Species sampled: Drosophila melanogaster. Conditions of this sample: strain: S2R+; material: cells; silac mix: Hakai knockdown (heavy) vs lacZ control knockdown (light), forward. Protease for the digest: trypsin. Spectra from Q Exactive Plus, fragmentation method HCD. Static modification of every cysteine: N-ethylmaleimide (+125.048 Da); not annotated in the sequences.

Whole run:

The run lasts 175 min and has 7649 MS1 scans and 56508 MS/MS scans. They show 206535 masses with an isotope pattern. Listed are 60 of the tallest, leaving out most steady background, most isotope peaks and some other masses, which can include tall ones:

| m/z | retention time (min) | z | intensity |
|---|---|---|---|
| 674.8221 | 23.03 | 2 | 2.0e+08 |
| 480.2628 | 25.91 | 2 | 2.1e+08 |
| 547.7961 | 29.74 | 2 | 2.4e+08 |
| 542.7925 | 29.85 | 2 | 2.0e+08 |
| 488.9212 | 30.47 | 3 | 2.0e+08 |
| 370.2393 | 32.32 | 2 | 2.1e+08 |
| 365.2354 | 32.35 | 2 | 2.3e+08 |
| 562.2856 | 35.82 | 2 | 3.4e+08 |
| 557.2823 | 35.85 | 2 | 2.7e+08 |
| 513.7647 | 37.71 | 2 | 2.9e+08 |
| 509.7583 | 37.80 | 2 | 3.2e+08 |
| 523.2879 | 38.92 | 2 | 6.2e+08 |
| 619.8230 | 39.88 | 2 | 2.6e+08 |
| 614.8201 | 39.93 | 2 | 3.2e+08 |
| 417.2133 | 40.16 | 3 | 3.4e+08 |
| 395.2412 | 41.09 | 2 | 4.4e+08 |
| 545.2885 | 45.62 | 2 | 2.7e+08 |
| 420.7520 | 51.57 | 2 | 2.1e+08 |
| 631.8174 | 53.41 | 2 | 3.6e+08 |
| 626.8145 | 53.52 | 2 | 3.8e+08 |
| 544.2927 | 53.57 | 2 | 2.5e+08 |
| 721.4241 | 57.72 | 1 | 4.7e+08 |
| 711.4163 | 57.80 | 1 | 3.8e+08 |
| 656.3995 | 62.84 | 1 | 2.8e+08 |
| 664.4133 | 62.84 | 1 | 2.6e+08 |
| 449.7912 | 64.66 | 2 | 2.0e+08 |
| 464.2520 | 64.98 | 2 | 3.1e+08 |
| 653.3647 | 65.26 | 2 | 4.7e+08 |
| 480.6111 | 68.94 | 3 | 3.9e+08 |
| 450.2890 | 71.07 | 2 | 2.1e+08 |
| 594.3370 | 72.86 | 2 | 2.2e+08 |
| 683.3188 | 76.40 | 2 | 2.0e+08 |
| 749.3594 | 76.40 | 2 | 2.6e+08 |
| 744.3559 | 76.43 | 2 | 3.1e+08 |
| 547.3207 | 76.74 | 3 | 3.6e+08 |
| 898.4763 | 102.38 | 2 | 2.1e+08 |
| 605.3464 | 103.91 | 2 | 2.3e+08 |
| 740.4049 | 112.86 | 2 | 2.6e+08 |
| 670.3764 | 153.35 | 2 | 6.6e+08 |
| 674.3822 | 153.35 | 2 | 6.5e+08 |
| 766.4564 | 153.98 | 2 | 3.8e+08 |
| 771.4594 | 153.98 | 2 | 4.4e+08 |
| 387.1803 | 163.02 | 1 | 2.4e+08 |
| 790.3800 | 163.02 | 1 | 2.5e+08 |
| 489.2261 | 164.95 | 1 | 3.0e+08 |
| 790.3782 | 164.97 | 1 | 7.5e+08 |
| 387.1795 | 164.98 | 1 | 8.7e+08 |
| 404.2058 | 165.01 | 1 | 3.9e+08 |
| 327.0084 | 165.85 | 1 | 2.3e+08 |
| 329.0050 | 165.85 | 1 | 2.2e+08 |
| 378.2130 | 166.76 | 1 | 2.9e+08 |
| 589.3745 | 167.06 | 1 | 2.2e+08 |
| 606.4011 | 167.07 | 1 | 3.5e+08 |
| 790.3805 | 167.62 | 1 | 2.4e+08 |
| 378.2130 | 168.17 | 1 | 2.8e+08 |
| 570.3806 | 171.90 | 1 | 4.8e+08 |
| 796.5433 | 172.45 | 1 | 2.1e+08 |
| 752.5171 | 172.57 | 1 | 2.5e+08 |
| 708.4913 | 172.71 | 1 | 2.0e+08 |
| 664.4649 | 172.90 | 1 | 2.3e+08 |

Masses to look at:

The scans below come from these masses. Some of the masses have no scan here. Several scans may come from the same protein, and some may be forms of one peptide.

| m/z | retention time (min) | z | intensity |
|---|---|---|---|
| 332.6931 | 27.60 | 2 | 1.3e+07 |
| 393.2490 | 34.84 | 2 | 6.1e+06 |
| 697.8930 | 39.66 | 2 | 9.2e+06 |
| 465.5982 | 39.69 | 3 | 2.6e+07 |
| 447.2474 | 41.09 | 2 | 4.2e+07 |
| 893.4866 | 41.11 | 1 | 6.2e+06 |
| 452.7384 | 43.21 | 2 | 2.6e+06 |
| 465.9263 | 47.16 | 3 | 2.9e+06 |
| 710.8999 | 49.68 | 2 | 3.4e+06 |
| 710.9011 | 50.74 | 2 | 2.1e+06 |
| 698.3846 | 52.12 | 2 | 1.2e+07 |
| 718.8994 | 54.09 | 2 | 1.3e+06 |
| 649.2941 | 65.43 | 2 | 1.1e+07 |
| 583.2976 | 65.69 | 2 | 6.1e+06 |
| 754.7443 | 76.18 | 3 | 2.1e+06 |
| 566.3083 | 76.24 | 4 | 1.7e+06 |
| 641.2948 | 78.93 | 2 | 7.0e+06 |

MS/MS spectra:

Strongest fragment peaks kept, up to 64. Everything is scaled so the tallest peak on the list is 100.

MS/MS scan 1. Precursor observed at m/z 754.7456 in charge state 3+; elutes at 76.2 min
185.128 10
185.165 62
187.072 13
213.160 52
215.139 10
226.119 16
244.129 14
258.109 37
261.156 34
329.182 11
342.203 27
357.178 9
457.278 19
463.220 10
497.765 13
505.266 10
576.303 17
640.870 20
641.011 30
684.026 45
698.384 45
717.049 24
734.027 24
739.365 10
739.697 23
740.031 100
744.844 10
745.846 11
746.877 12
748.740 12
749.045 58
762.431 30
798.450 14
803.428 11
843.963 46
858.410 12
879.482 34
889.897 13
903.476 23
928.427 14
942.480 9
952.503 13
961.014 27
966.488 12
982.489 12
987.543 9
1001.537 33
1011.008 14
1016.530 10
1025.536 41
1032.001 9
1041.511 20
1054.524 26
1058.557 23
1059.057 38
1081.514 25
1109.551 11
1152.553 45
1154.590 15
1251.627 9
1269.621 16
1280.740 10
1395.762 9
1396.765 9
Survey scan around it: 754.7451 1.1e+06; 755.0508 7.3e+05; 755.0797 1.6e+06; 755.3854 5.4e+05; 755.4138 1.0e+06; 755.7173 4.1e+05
Peptide: IVEYAYKN(+0.98)GLATVRPEPVNK
Probability: 0.99
Next best: -
Protein: Malic enzyme (Men, Q9NIW2)
Labelled peaks: 185.128 = internal LA; 185.165 = a2; 213.160 = b2; 244.129 = y2-NH3; 261.156 = y2; 342.203 = b3; 357.178 = internal N(+0.98)GLA; 457.278 = y4; 463.220 = internal VEYA; 505.266 = b4; 576.303 = b5; 640.870 = y12++; 641.011 = y17+++; 684.026 = y18+++; 698.384 = y13++; 717.049 = y19+++; 739.365 = b6; 748.740 = parent-H2O+++; 762.431 = y14++; 843.963 = y15++; 879.482 = y16++; 903.476 = b16++; 952.503 = y17-NH3++; 961.014 = y17++; 982.489 = b8; 1001.537 = b18++; 1016.530 = y18-H2O++; 1025.536 = y18++; 1058.557 = b19++; 1059.057 = b19++ iso1; 1280.740 = y12; 1395.762 = y13; 1396.765 = y13 iso1

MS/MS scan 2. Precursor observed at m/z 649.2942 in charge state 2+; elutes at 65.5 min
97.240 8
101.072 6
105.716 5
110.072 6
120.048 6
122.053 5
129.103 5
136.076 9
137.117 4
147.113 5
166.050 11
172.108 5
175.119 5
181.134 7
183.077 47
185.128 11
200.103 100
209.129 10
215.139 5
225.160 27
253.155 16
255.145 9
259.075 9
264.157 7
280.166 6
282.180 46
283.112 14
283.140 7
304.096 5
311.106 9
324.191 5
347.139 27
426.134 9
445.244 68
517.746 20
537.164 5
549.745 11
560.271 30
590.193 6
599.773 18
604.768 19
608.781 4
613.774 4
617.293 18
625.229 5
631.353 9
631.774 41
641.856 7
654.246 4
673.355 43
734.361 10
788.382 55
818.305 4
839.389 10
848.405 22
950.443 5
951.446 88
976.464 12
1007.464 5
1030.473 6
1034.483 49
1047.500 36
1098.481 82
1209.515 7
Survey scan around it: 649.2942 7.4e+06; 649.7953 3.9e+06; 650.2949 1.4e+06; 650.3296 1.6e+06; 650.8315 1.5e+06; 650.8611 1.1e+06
Peptide: AQM(+15.99)YDLDYPR(+10.01)
Probability: 0.99
Next best: -
Protein: Malic enzyme (Men, Q9NIW2)
Labelled peaks: 101.072 = immonium Q; 136.076 = immonium Y; 172.108 = a2; 183.077 = b2-NH3; 185.128 = y1; 200.103 = b2; 282.180 = y2; 283.112 = internal M(+15.99)Y-CO; 283.140 = b3-CH4SO; 311.106 = internal M(+15.99)Y; 347.139 = b3; 426.134 = internal M(+15.99)YD; 445.244 = y3; 517.746 = y8-CH4SO++; 549.745 = y8++; 560.271 = y4; 604.768 = y9-H2O++; 613.774 = y9++; 617.293 = parent-CH4SO++; 625.229 = b5; 673.355 = y5; 788.382 = y6; 951.446 = y7; 1034.483 = y8-CH4SO; 1098.481 = y8; 1209.515 = y9-NH3

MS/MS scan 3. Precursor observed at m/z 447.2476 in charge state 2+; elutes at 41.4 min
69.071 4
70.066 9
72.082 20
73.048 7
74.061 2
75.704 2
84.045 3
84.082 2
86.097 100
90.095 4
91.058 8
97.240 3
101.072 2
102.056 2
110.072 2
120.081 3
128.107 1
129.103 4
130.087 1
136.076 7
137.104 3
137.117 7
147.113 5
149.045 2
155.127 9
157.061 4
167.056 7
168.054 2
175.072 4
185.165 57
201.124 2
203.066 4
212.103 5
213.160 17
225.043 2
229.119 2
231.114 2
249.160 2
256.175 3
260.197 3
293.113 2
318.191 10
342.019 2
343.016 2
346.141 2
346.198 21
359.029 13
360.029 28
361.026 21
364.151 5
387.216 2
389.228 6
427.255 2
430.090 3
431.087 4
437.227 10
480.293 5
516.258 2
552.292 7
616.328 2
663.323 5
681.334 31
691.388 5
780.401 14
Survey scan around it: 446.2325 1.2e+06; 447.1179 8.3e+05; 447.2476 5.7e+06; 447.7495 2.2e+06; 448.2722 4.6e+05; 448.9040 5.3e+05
Peptide: IVEYAYK(+8.01)
Probability: 0.99
Next best: -
Protein: Malic enzyme (Men, Q9NIW2)
Labelled peaks: 72.082 = immonium V; 84.045 = immonium E-H2O; 86.097 = immonium L/I; 102.056 = immonium E; 136.076 = immonium Y; 137.117 = y1-H2O; 155.127 = y1; 185.165 = a2; 201.124 = internal VE-CO; 213.160 = b2; 229.119 = internal VE; 293.113 = internal EY; 318.191 = y2; 346.141 = internal EYA-H2O; 364.151 = internal EYA; 389.228 = y3; 552.292 = y4; 663.323 = y5-H2O; 681.334 = y5; 780.401 = y6

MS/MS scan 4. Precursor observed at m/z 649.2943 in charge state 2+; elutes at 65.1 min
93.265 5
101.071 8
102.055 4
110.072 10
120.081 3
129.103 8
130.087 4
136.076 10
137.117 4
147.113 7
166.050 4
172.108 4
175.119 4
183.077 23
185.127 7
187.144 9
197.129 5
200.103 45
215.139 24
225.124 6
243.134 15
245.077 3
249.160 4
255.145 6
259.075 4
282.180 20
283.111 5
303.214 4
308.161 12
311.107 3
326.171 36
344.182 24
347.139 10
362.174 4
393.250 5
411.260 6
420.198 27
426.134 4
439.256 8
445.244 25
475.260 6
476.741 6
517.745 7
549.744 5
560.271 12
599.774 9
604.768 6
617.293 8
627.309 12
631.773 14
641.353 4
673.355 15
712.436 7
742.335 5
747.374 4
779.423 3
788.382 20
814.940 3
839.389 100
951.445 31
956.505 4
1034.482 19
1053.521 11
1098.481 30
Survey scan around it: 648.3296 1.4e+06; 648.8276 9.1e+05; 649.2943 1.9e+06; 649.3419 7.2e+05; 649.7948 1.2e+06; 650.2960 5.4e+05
The same precursor as scan 2 and at about the same time. Recurring here: that scan's y2, y3, y4, y5, y6, y7, y8 and y8++.
Peptide: AQM(+15.99)YDLDYPR(+10.01)
Probability: 0.99
Next best: -
Protein: Malic enzyme (Men, Q9NIW2)
Labelled peaks: 101.071 = immonium Q; 136.076 = immonium Y; 172.108 = a2; 183.077 = b2-NH3; 185.127 = y1; 200.103 = b2; 282.180 = y2; 347.139 = b3; 426.134 = internal M(+15.99)YD; 445.244 = y3; 517.745 = y8-CH4SO++; 549.744 = y8++; 560.271 = y4; 604.768 = y9-H2O++; 617.293 = parent-CH4SO++; 673.355 = y5; 788.382 = y6; 951.445 = y7; 1034.482 = y8-CH4SO; 1098.481 = y8

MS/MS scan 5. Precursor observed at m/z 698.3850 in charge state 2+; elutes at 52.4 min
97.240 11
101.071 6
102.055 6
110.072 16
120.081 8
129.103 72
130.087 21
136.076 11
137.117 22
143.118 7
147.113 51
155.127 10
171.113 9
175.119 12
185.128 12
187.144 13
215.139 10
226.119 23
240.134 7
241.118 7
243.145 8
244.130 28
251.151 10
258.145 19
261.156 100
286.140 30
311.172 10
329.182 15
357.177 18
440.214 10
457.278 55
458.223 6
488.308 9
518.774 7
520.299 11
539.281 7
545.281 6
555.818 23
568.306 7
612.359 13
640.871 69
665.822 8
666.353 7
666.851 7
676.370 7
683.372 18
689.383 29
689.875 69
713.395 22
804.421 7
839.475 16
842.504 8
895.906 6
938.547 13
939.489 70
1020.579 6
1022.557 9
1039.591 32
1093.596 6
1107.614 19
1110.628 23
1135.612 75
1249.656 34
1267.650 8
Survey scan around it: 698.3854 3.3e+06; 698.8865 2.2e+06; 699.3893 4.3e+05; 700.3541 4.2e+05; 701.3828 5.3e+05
Compared with scan 1, the neutral mass is about 866.46 Da lighter. Shared peaks include that scan's y2, y4 and y12++. Moved by the same mass, divided by the ion's charge: scan 1's b18++ to 568.306 (b11++ here).
Peptide: N(+0.98)GLATVRPEPVNK
Probability: 0.99
Next best: -
Protein: Malic enzyme (Men, Q9NIW2)
Labelled peaks: 102.055 = immonium E; 129.103 = y1-H2O; 130.087 = y1-NH3; 143.118 = internal GL-CO; 147.113 = y1; 171.113 = internal GL; 185.128 = internal LA; 243.145 = y2-H2O; 244.130 = y2-NH3; 258.145 = a3; 261.156 = y2; 286.140 = b3; 311.172 = internal PVN; 329.182 = a4; 357.177 = b4; 440.214 = b5-H2O; 457.278 = y4; 458.223 = b5; 518.774 = b10++; 520.299 = y9++; 539.281 = b6-H2O; 555.818 = y10++; 568.306 = b11++; 612.359 = y11++; 640.871 = y12++; 683.372 = y6; 689.383 = parent-H2O++; 689.875 = parent-NH3++; 713.395 = b7; 839.475 = y7; 938.547 = y8; 939.489 = b9; 1022.557 = y9-NH3; 1039.591 = y9; 1093.596 = y10-NH3; 1107.614 = a11; 1110.628 = y10; 1135.612 = b11; 1249.656 = b12

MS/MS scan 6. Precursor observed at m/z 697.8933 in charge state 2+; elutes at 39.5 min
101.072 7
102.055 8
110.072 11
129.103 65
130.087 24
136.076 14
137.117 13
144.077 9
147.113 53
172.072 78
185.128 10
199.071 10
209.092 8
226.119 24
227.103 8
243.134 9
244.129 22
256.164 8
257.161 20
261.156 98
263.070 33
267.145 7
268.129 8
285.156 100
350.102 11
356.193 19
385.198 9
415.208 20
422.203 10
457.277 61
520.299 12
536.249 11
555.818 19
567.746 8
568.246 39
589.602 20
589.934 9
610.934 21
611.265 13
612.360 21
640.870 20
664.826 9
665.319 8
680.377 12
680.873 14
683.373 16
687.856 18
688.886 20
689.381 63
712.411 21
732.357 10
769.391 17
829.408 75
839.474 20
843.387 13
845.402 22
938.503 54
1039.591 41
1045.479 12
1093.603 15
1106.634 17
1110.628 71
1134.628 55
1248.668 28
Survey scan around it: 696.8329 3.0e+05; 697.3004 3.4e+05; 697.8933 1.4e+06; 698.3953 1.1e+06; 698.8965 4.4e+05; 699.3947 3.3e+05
Compared with scan 5, the neutral mass is about 0.98 Da lighter. Shared peaks include scan 5's y6, y7, y9, y9++, y10, y10++, y11++ and y12++. Moved by the same mass: scan 5's b3 to 285.156, b4 to 356.193, b7 to 712.411, b9 to 938.503, b11 to 1134.628.
Peptide: NGLATVRPEPVNK
Probability: 0.99
Next best: -
Protein: Malic enzyme (Men, Q9NIW2)
Labelled peaks: 102.055 = immonium E; 129.103 = y1-H2O; 130.087 = y1-NH3; 144.077 = a2; 147.113 = y1; 172.072 = b2; 185.128 = internal LA; 209.092 = internal PE-H2O; 227.103 = internal PE; 244.129 = y2-NH3; 257.161 = a3; 261.156 = y2; 267.145 = b3-H2O; 268.129 = b3-NH3; 285.156 = b3; 356.193 = b4; 457.277 = y4; 520.299 = y9++; 555.818 = y10++; 612.360 = y11++; 640.870 = y12++; 683.373 = y6; 688.886 = parent-H2O++; 689.381 = parent-NH3++; 712.411 = b7; 839.474 = y7; 938.503 = b9; 1039.591 = y9; 1093.603 = y10-NH3; 1106.634 = a11; 1110.628 = y10; 1134.628 = b11; 1248.668 = b12

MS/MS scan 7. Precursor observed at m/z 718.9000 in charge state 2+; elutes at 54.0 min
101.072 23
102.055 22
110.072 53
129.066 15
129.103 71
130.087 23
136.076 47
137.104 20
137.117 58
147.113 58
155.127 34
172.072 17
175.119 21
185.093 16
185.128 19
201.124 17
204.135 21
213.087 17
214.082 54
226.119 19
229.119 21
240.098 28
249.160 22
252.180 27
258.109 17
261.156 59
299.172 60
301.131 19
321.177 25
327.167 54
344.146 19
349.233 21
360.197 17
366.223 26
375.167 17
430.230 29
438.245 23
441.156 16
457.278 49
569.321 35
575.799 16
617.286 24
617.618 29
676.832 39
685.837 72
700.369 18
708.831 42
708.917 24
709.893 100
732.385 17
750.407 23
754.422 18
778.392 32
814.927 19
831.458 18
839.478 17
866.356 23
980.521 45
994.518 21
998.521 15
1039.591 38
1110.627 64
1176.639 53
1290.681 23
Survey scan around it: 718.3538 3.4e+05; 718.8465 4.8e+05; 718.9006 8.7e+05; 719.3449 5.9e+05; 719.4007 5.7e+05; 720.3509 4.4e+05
Compared with scan 6, this peptide measures about 42.01 Da heavier. The peaks in common include that scan's y1, y2, y4, y7, y9 and y10. Shifted by that mass: scan 6's b2 to 214.082, b3 to 327.167, b7 to 754.422, b9 to 980.521, b11 to 1176.639.
Peptide: (+42.01)-NGLATVRPEPVNK
Probability: 0.60
Next best: anything else 0.40
Protein: Malic enzyme (Men, Q9NIW2), if the peptide is right
Labelled peaks: 102.055 = immonium E; 129.066 = a1; 129.103 = y1-H2O; 130.087 = y1-NH3; 147.113 = y1; 214.082 = b2; 261.156 = y2; 299.172 = a3; 327.167 = b3; 457.278 = y4; 709.893 = parent-H2O++; 754.422 = b7; 839.478 = y7; 980.521 = b9; 1039.591 = y9; 1110.627 = y10; 1176.639 = b11; 1290.681 = b12

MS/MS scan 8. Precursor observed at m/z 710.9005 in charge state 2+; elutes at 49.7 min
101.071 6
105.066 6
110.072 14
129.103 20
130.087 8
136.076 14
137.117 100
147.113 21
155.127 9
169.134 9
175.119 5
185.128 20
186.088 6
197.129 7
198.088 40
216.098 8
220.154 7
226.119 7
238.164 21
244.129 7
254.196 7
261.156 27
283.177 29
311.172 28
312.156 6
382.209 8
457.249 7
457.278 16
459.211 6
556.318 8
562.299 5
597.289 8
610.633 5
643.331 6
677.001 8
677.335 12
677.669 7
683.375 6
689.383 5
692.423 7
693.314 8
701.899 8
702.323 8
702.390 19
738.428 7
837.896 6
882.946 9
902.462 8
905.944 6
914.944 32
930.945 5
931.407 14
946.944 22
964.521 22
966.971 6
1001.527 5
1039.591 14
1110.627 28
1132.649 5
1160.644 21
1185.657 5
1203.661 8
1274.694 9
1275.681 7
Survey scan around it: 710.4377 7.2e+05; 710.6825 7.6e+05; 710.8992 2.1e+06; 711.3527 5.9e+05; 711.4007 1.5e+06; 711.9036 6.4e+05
Relative to scan 6, the neutral mass is about 26.01 Da heavier. Recurring here: that scan's y1, y2, y4, y6, y9 and y10. Moved by the same mass: that scan's b2 to 198.088, b3 to 311.172, b4 to 382.209, b7 to 738.428, b9 to 964.521.
Peptide: (+26.02)-NGLATVRPEPVNK
Probability: 0.85
Next best: anything else 0.15
Protein: Malic enzyme (Men, Q9NIW2)
Labelled peaks: 129.103 = y1-H2O; 130.087 = y1-NH3; 147.113 = y1; 198.088 = b2; 244.129 = y2-NH3; 261.156 = y2; 283.177 = a3; 311.172 = b3; 382.209 = b4; 457.278 = y4; 683.375 = y6; 701.899 = parent-H2O++; 702.390 = parent-NH3++; 738.428 = b7; 964.521 = b9; 1039.591 = y9; 1110.627 = y10; 1132.649 = a11; 1160.644 = b11; 1274.694 = b12

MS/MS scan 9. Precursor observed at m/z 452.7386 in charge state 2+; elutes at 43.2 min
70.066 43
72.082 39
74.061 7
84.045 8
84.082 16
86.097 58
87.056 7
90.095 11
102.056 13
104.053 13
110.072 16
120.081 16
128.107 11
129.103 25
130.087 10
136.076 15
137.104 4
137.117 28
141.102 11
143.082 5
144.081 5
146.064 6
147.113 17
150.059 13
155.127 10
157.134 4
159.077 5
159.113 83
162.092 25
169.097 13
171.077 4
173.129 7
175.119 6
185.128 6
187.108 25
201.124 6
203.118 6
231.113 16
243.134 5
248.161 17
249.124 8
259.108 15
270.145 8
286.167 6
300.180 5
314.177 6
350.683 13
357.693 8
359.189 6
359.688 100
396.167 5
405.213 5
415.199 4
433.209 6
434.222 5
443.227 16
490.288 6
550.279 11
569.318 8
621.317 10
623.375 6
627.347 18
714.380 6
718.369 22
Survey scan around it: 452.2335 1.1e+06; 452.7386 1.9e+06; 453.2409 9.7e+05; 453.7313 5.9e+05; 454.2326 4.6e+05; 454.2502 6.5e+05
Peptide: SVPATYK(+8.01)M
Probability: 0.98
Next best: -
Protein: Malic enzyme (Men, Q9NIW2)
Labelled peaks: 70.066 = immonium P; 72.082 = immonium V; 74.061 = immonium T; 104.053 = immonium M; 136.076 = immonium Y; 150.059 = y1; 159.113 = a2; 169.097 = b2-H2O; 187.108 = b2; 270.145 = internal PAT; 286.167 = y2; 300.180 = internal YK(+8.01); 350.683 = y6-H2O++; 359.688 = y6++; 433.209 = internal PATY; 550.279 = y4; 569.318 = internal PATYK(+8.01); 621.317 = y5; 718.369 = y6

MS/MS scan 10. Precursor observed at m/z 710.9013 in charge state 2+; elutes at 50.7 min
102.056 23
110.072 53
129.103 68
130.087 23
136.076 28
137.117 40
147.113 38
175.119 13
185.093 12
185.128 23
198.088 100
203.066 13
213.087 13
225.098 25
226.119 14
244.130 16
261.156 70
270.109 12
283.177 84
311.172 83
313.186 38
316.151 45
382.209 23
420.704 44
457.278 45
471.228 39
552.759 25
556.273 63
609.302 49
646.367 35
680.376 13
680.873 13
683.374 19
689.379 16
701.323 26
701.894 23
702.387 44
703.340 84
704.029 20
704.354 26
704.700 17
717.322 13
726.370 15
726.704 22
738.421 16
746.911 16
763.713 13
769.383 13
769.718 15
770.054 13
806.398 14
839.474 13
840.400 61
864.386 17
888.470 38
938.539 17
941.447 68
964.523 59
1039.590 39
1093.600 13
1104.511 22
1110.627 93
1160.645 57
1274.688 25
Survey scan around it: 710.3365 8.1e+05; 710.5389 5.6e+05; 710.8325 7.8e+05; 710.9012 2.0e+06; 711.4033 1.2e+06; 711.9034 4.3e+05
Same precursor as scan 8. Recurring here: scan 8's b11, b12, y1, y2, y4, y6, y9 and y10.
Peptide: (+26.02)-NGLATVRPEPVNK
Probability: 0.85
Next best: anything else 0.15
Protein: Malic enzyme (Men, Q9NIW2)
Labelled peaks: 102.056 = immonium E; 129.103 = y1-H2O; 130.087 = y1-NH3; 147.113 = y1; 185.128 = internal LA; 198.088 = b2; 244.130 = y2-NH3; 261.156 = y2; 283.177 = a3; 311.172 = b3; 382.209 = b4; 457.278 = y4; 683.374 = y6; 701.894 = parent-H2O++; 702.387 = parent-NH3++; 738.421 = b7; 839.474 = y7; 938.539 = y8; 964.523 = b9; 1039.590 = y9; 1093.600 = y10-NH3; 1110.627 = y10; 1160.645 = b11; 1274.688 = b12

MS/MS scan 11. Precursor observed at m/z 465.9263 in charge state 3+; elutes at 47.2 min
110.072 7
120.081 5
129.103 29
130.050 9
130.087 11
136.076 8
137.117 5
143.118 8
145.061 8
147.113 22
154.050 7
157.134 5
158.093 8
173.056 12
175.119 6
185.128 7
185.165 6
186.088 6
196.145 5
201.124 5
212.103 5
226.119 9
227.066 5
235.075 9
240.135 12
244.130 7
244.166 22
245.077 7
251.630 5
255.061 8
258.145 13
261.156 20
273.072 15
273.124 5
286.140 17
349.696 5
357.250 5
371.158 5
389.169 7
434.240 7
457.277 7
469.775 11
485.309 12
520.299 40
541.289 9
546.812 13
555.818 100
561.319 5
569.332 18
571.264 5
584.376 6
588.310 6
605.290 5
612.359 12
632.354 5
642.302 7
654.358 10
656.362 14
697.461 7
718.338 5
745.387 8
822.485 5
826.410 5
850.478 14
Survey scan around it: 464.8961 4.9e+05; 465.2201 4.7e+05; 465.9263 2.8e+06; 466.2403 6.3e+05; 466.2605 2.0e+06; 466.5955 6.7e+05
Same neutral mass as scan 5, in a different charge state, but 5 min earlier. The peaks in common include scan 5's b3, y1, y2, y4, y9++, y10++ and y11++.
Peptide: N(+0.98)GLATVRPEPVNK
Probability: 0.98
Next best: -
Protein: Malic enzyme (Men, Q9NIW2)
Labelled peaks: 129.103 = y1-H2O; 130.087 = y1-NH3; 145.061 = a2; 147.113 = y1; 157.134 = internal LA-CO; 173.056 = b2; 185.128 = internal LA; 201.124 = internal TV; 244.130 = y2-NH3; 258.145 = a3; 261.156 = y2; 286.140 = b3; 457.277 = y4; 469.775 = y8++; 520.299 = y9++; 546.812 = y10-H2O++; 555.818 = y10++; 612.359 = y11++; 632.354 = y12-NH3++

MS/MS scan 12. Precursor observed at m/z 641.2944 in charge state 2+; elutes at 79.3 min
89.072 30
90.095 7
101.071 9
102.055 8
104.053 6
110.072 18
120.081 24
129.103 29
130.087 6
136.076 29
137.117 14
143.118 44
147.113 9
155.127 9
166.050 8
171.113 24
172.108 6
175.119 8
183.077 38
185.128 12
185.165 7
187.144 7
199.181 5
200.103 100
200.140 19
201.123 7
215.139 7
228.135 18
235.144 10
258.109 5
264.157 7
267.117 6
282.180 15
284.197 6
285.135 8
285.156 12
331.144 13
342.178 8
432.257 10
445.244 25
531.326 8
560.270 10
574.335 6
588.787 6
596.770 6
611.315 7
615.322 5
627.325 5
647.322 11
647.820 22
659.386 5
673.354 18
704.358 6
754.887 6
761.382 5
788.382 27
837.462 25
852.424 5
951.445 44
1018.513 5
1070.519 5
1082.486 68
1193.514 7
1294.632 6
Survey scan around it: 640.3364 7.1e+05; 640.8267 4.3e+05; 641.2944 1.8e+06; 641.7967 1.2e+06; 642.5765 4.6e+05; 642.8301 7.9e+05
Against scan 2, the neutral mass is about 16.00 Da lighter. The peaks in common include that scan's b2, y1, y2, y3, y4, y5, y6 and y7. Moved by the same mass: scan 2's b3 to 331.144, y8 to 1082.486.
Peptide: AQMYDLDYPR(+10.01)
Probability: 0.99
Next best: -
Protein: Malic enzyme (Men, Q9NIW2)
Labelled peaks: 101.071 = immonium Q; 104.053 = immonium M; 136.076 = immonium Y; 172.108 = a2; 183.077 = b2-NH3; 185.128 = y1; 200.103 = b2; 282.180 = y2; 331.144 = b3; 445.244 = y3; 560.270 = y4; 596.770 = y9-H2O++; 673.354 = y5; 788.382 = y6; 951.445 = y7; 1082.486 = y8; 1193.514 = y9-NH3

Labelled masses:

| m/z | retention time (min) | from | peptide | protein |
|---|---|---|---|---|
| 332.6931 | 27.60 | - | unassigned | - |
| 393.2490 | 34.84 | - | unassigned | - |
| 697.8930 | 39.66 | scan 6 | NGLATVRPEPVNK | Men |
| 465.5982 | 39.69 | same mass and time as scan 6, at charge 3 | NGLATVRPEPVNK | Men |
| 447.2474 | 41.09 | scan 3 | IVEYAYK(+8.01) | Men |
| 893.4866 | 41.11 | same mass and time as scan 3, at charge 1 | IVEYAYK(+8.01) | Men |
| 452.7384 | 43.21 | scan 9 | SVPATYK(+8.01)M | Men |
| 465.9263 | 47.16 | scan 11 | N(+0.98)GLATVRPEPVNK | Men |
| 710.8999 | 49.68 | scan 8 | (+26.02)-NGLATVRPEPVNK | Men |
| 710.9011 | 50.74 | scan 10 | (+26.02)-NGLATVRPEPVNK | Men |
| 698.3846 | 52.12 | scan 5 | N(+0.98)GLATVRPEPVNK | Men |
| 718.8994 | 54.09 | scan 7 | (+42.01)-NGLATVRPEPVNK (uncertain) | Men, if the peptide is right |
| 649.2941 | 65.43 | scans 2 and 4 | AQM(+15.99)YDLDYPR(+10.01) | Men |
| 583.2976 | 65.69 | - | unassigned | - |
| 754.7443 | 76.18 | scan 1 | IVEYAYKN(+0.98)GLATVRPEPVNK | Men |
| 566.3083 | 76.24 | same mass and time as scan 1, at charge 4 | IVEYAYKN(+0.98)GLATVRPEPVNK | Men |
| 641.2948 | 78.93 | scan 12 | AQMYDLDYPR(+10.01) | Men |

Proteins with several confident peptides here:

- Scans 1, 2, 3, 4, 5, 6, 8, 9, 10, 11 and 12: 5 peptides of Malic enzyme (Men, Q9NIW2). These scans cover residues 721-740 and 746-763 of its 763 residues. Scan 7 may belong here too.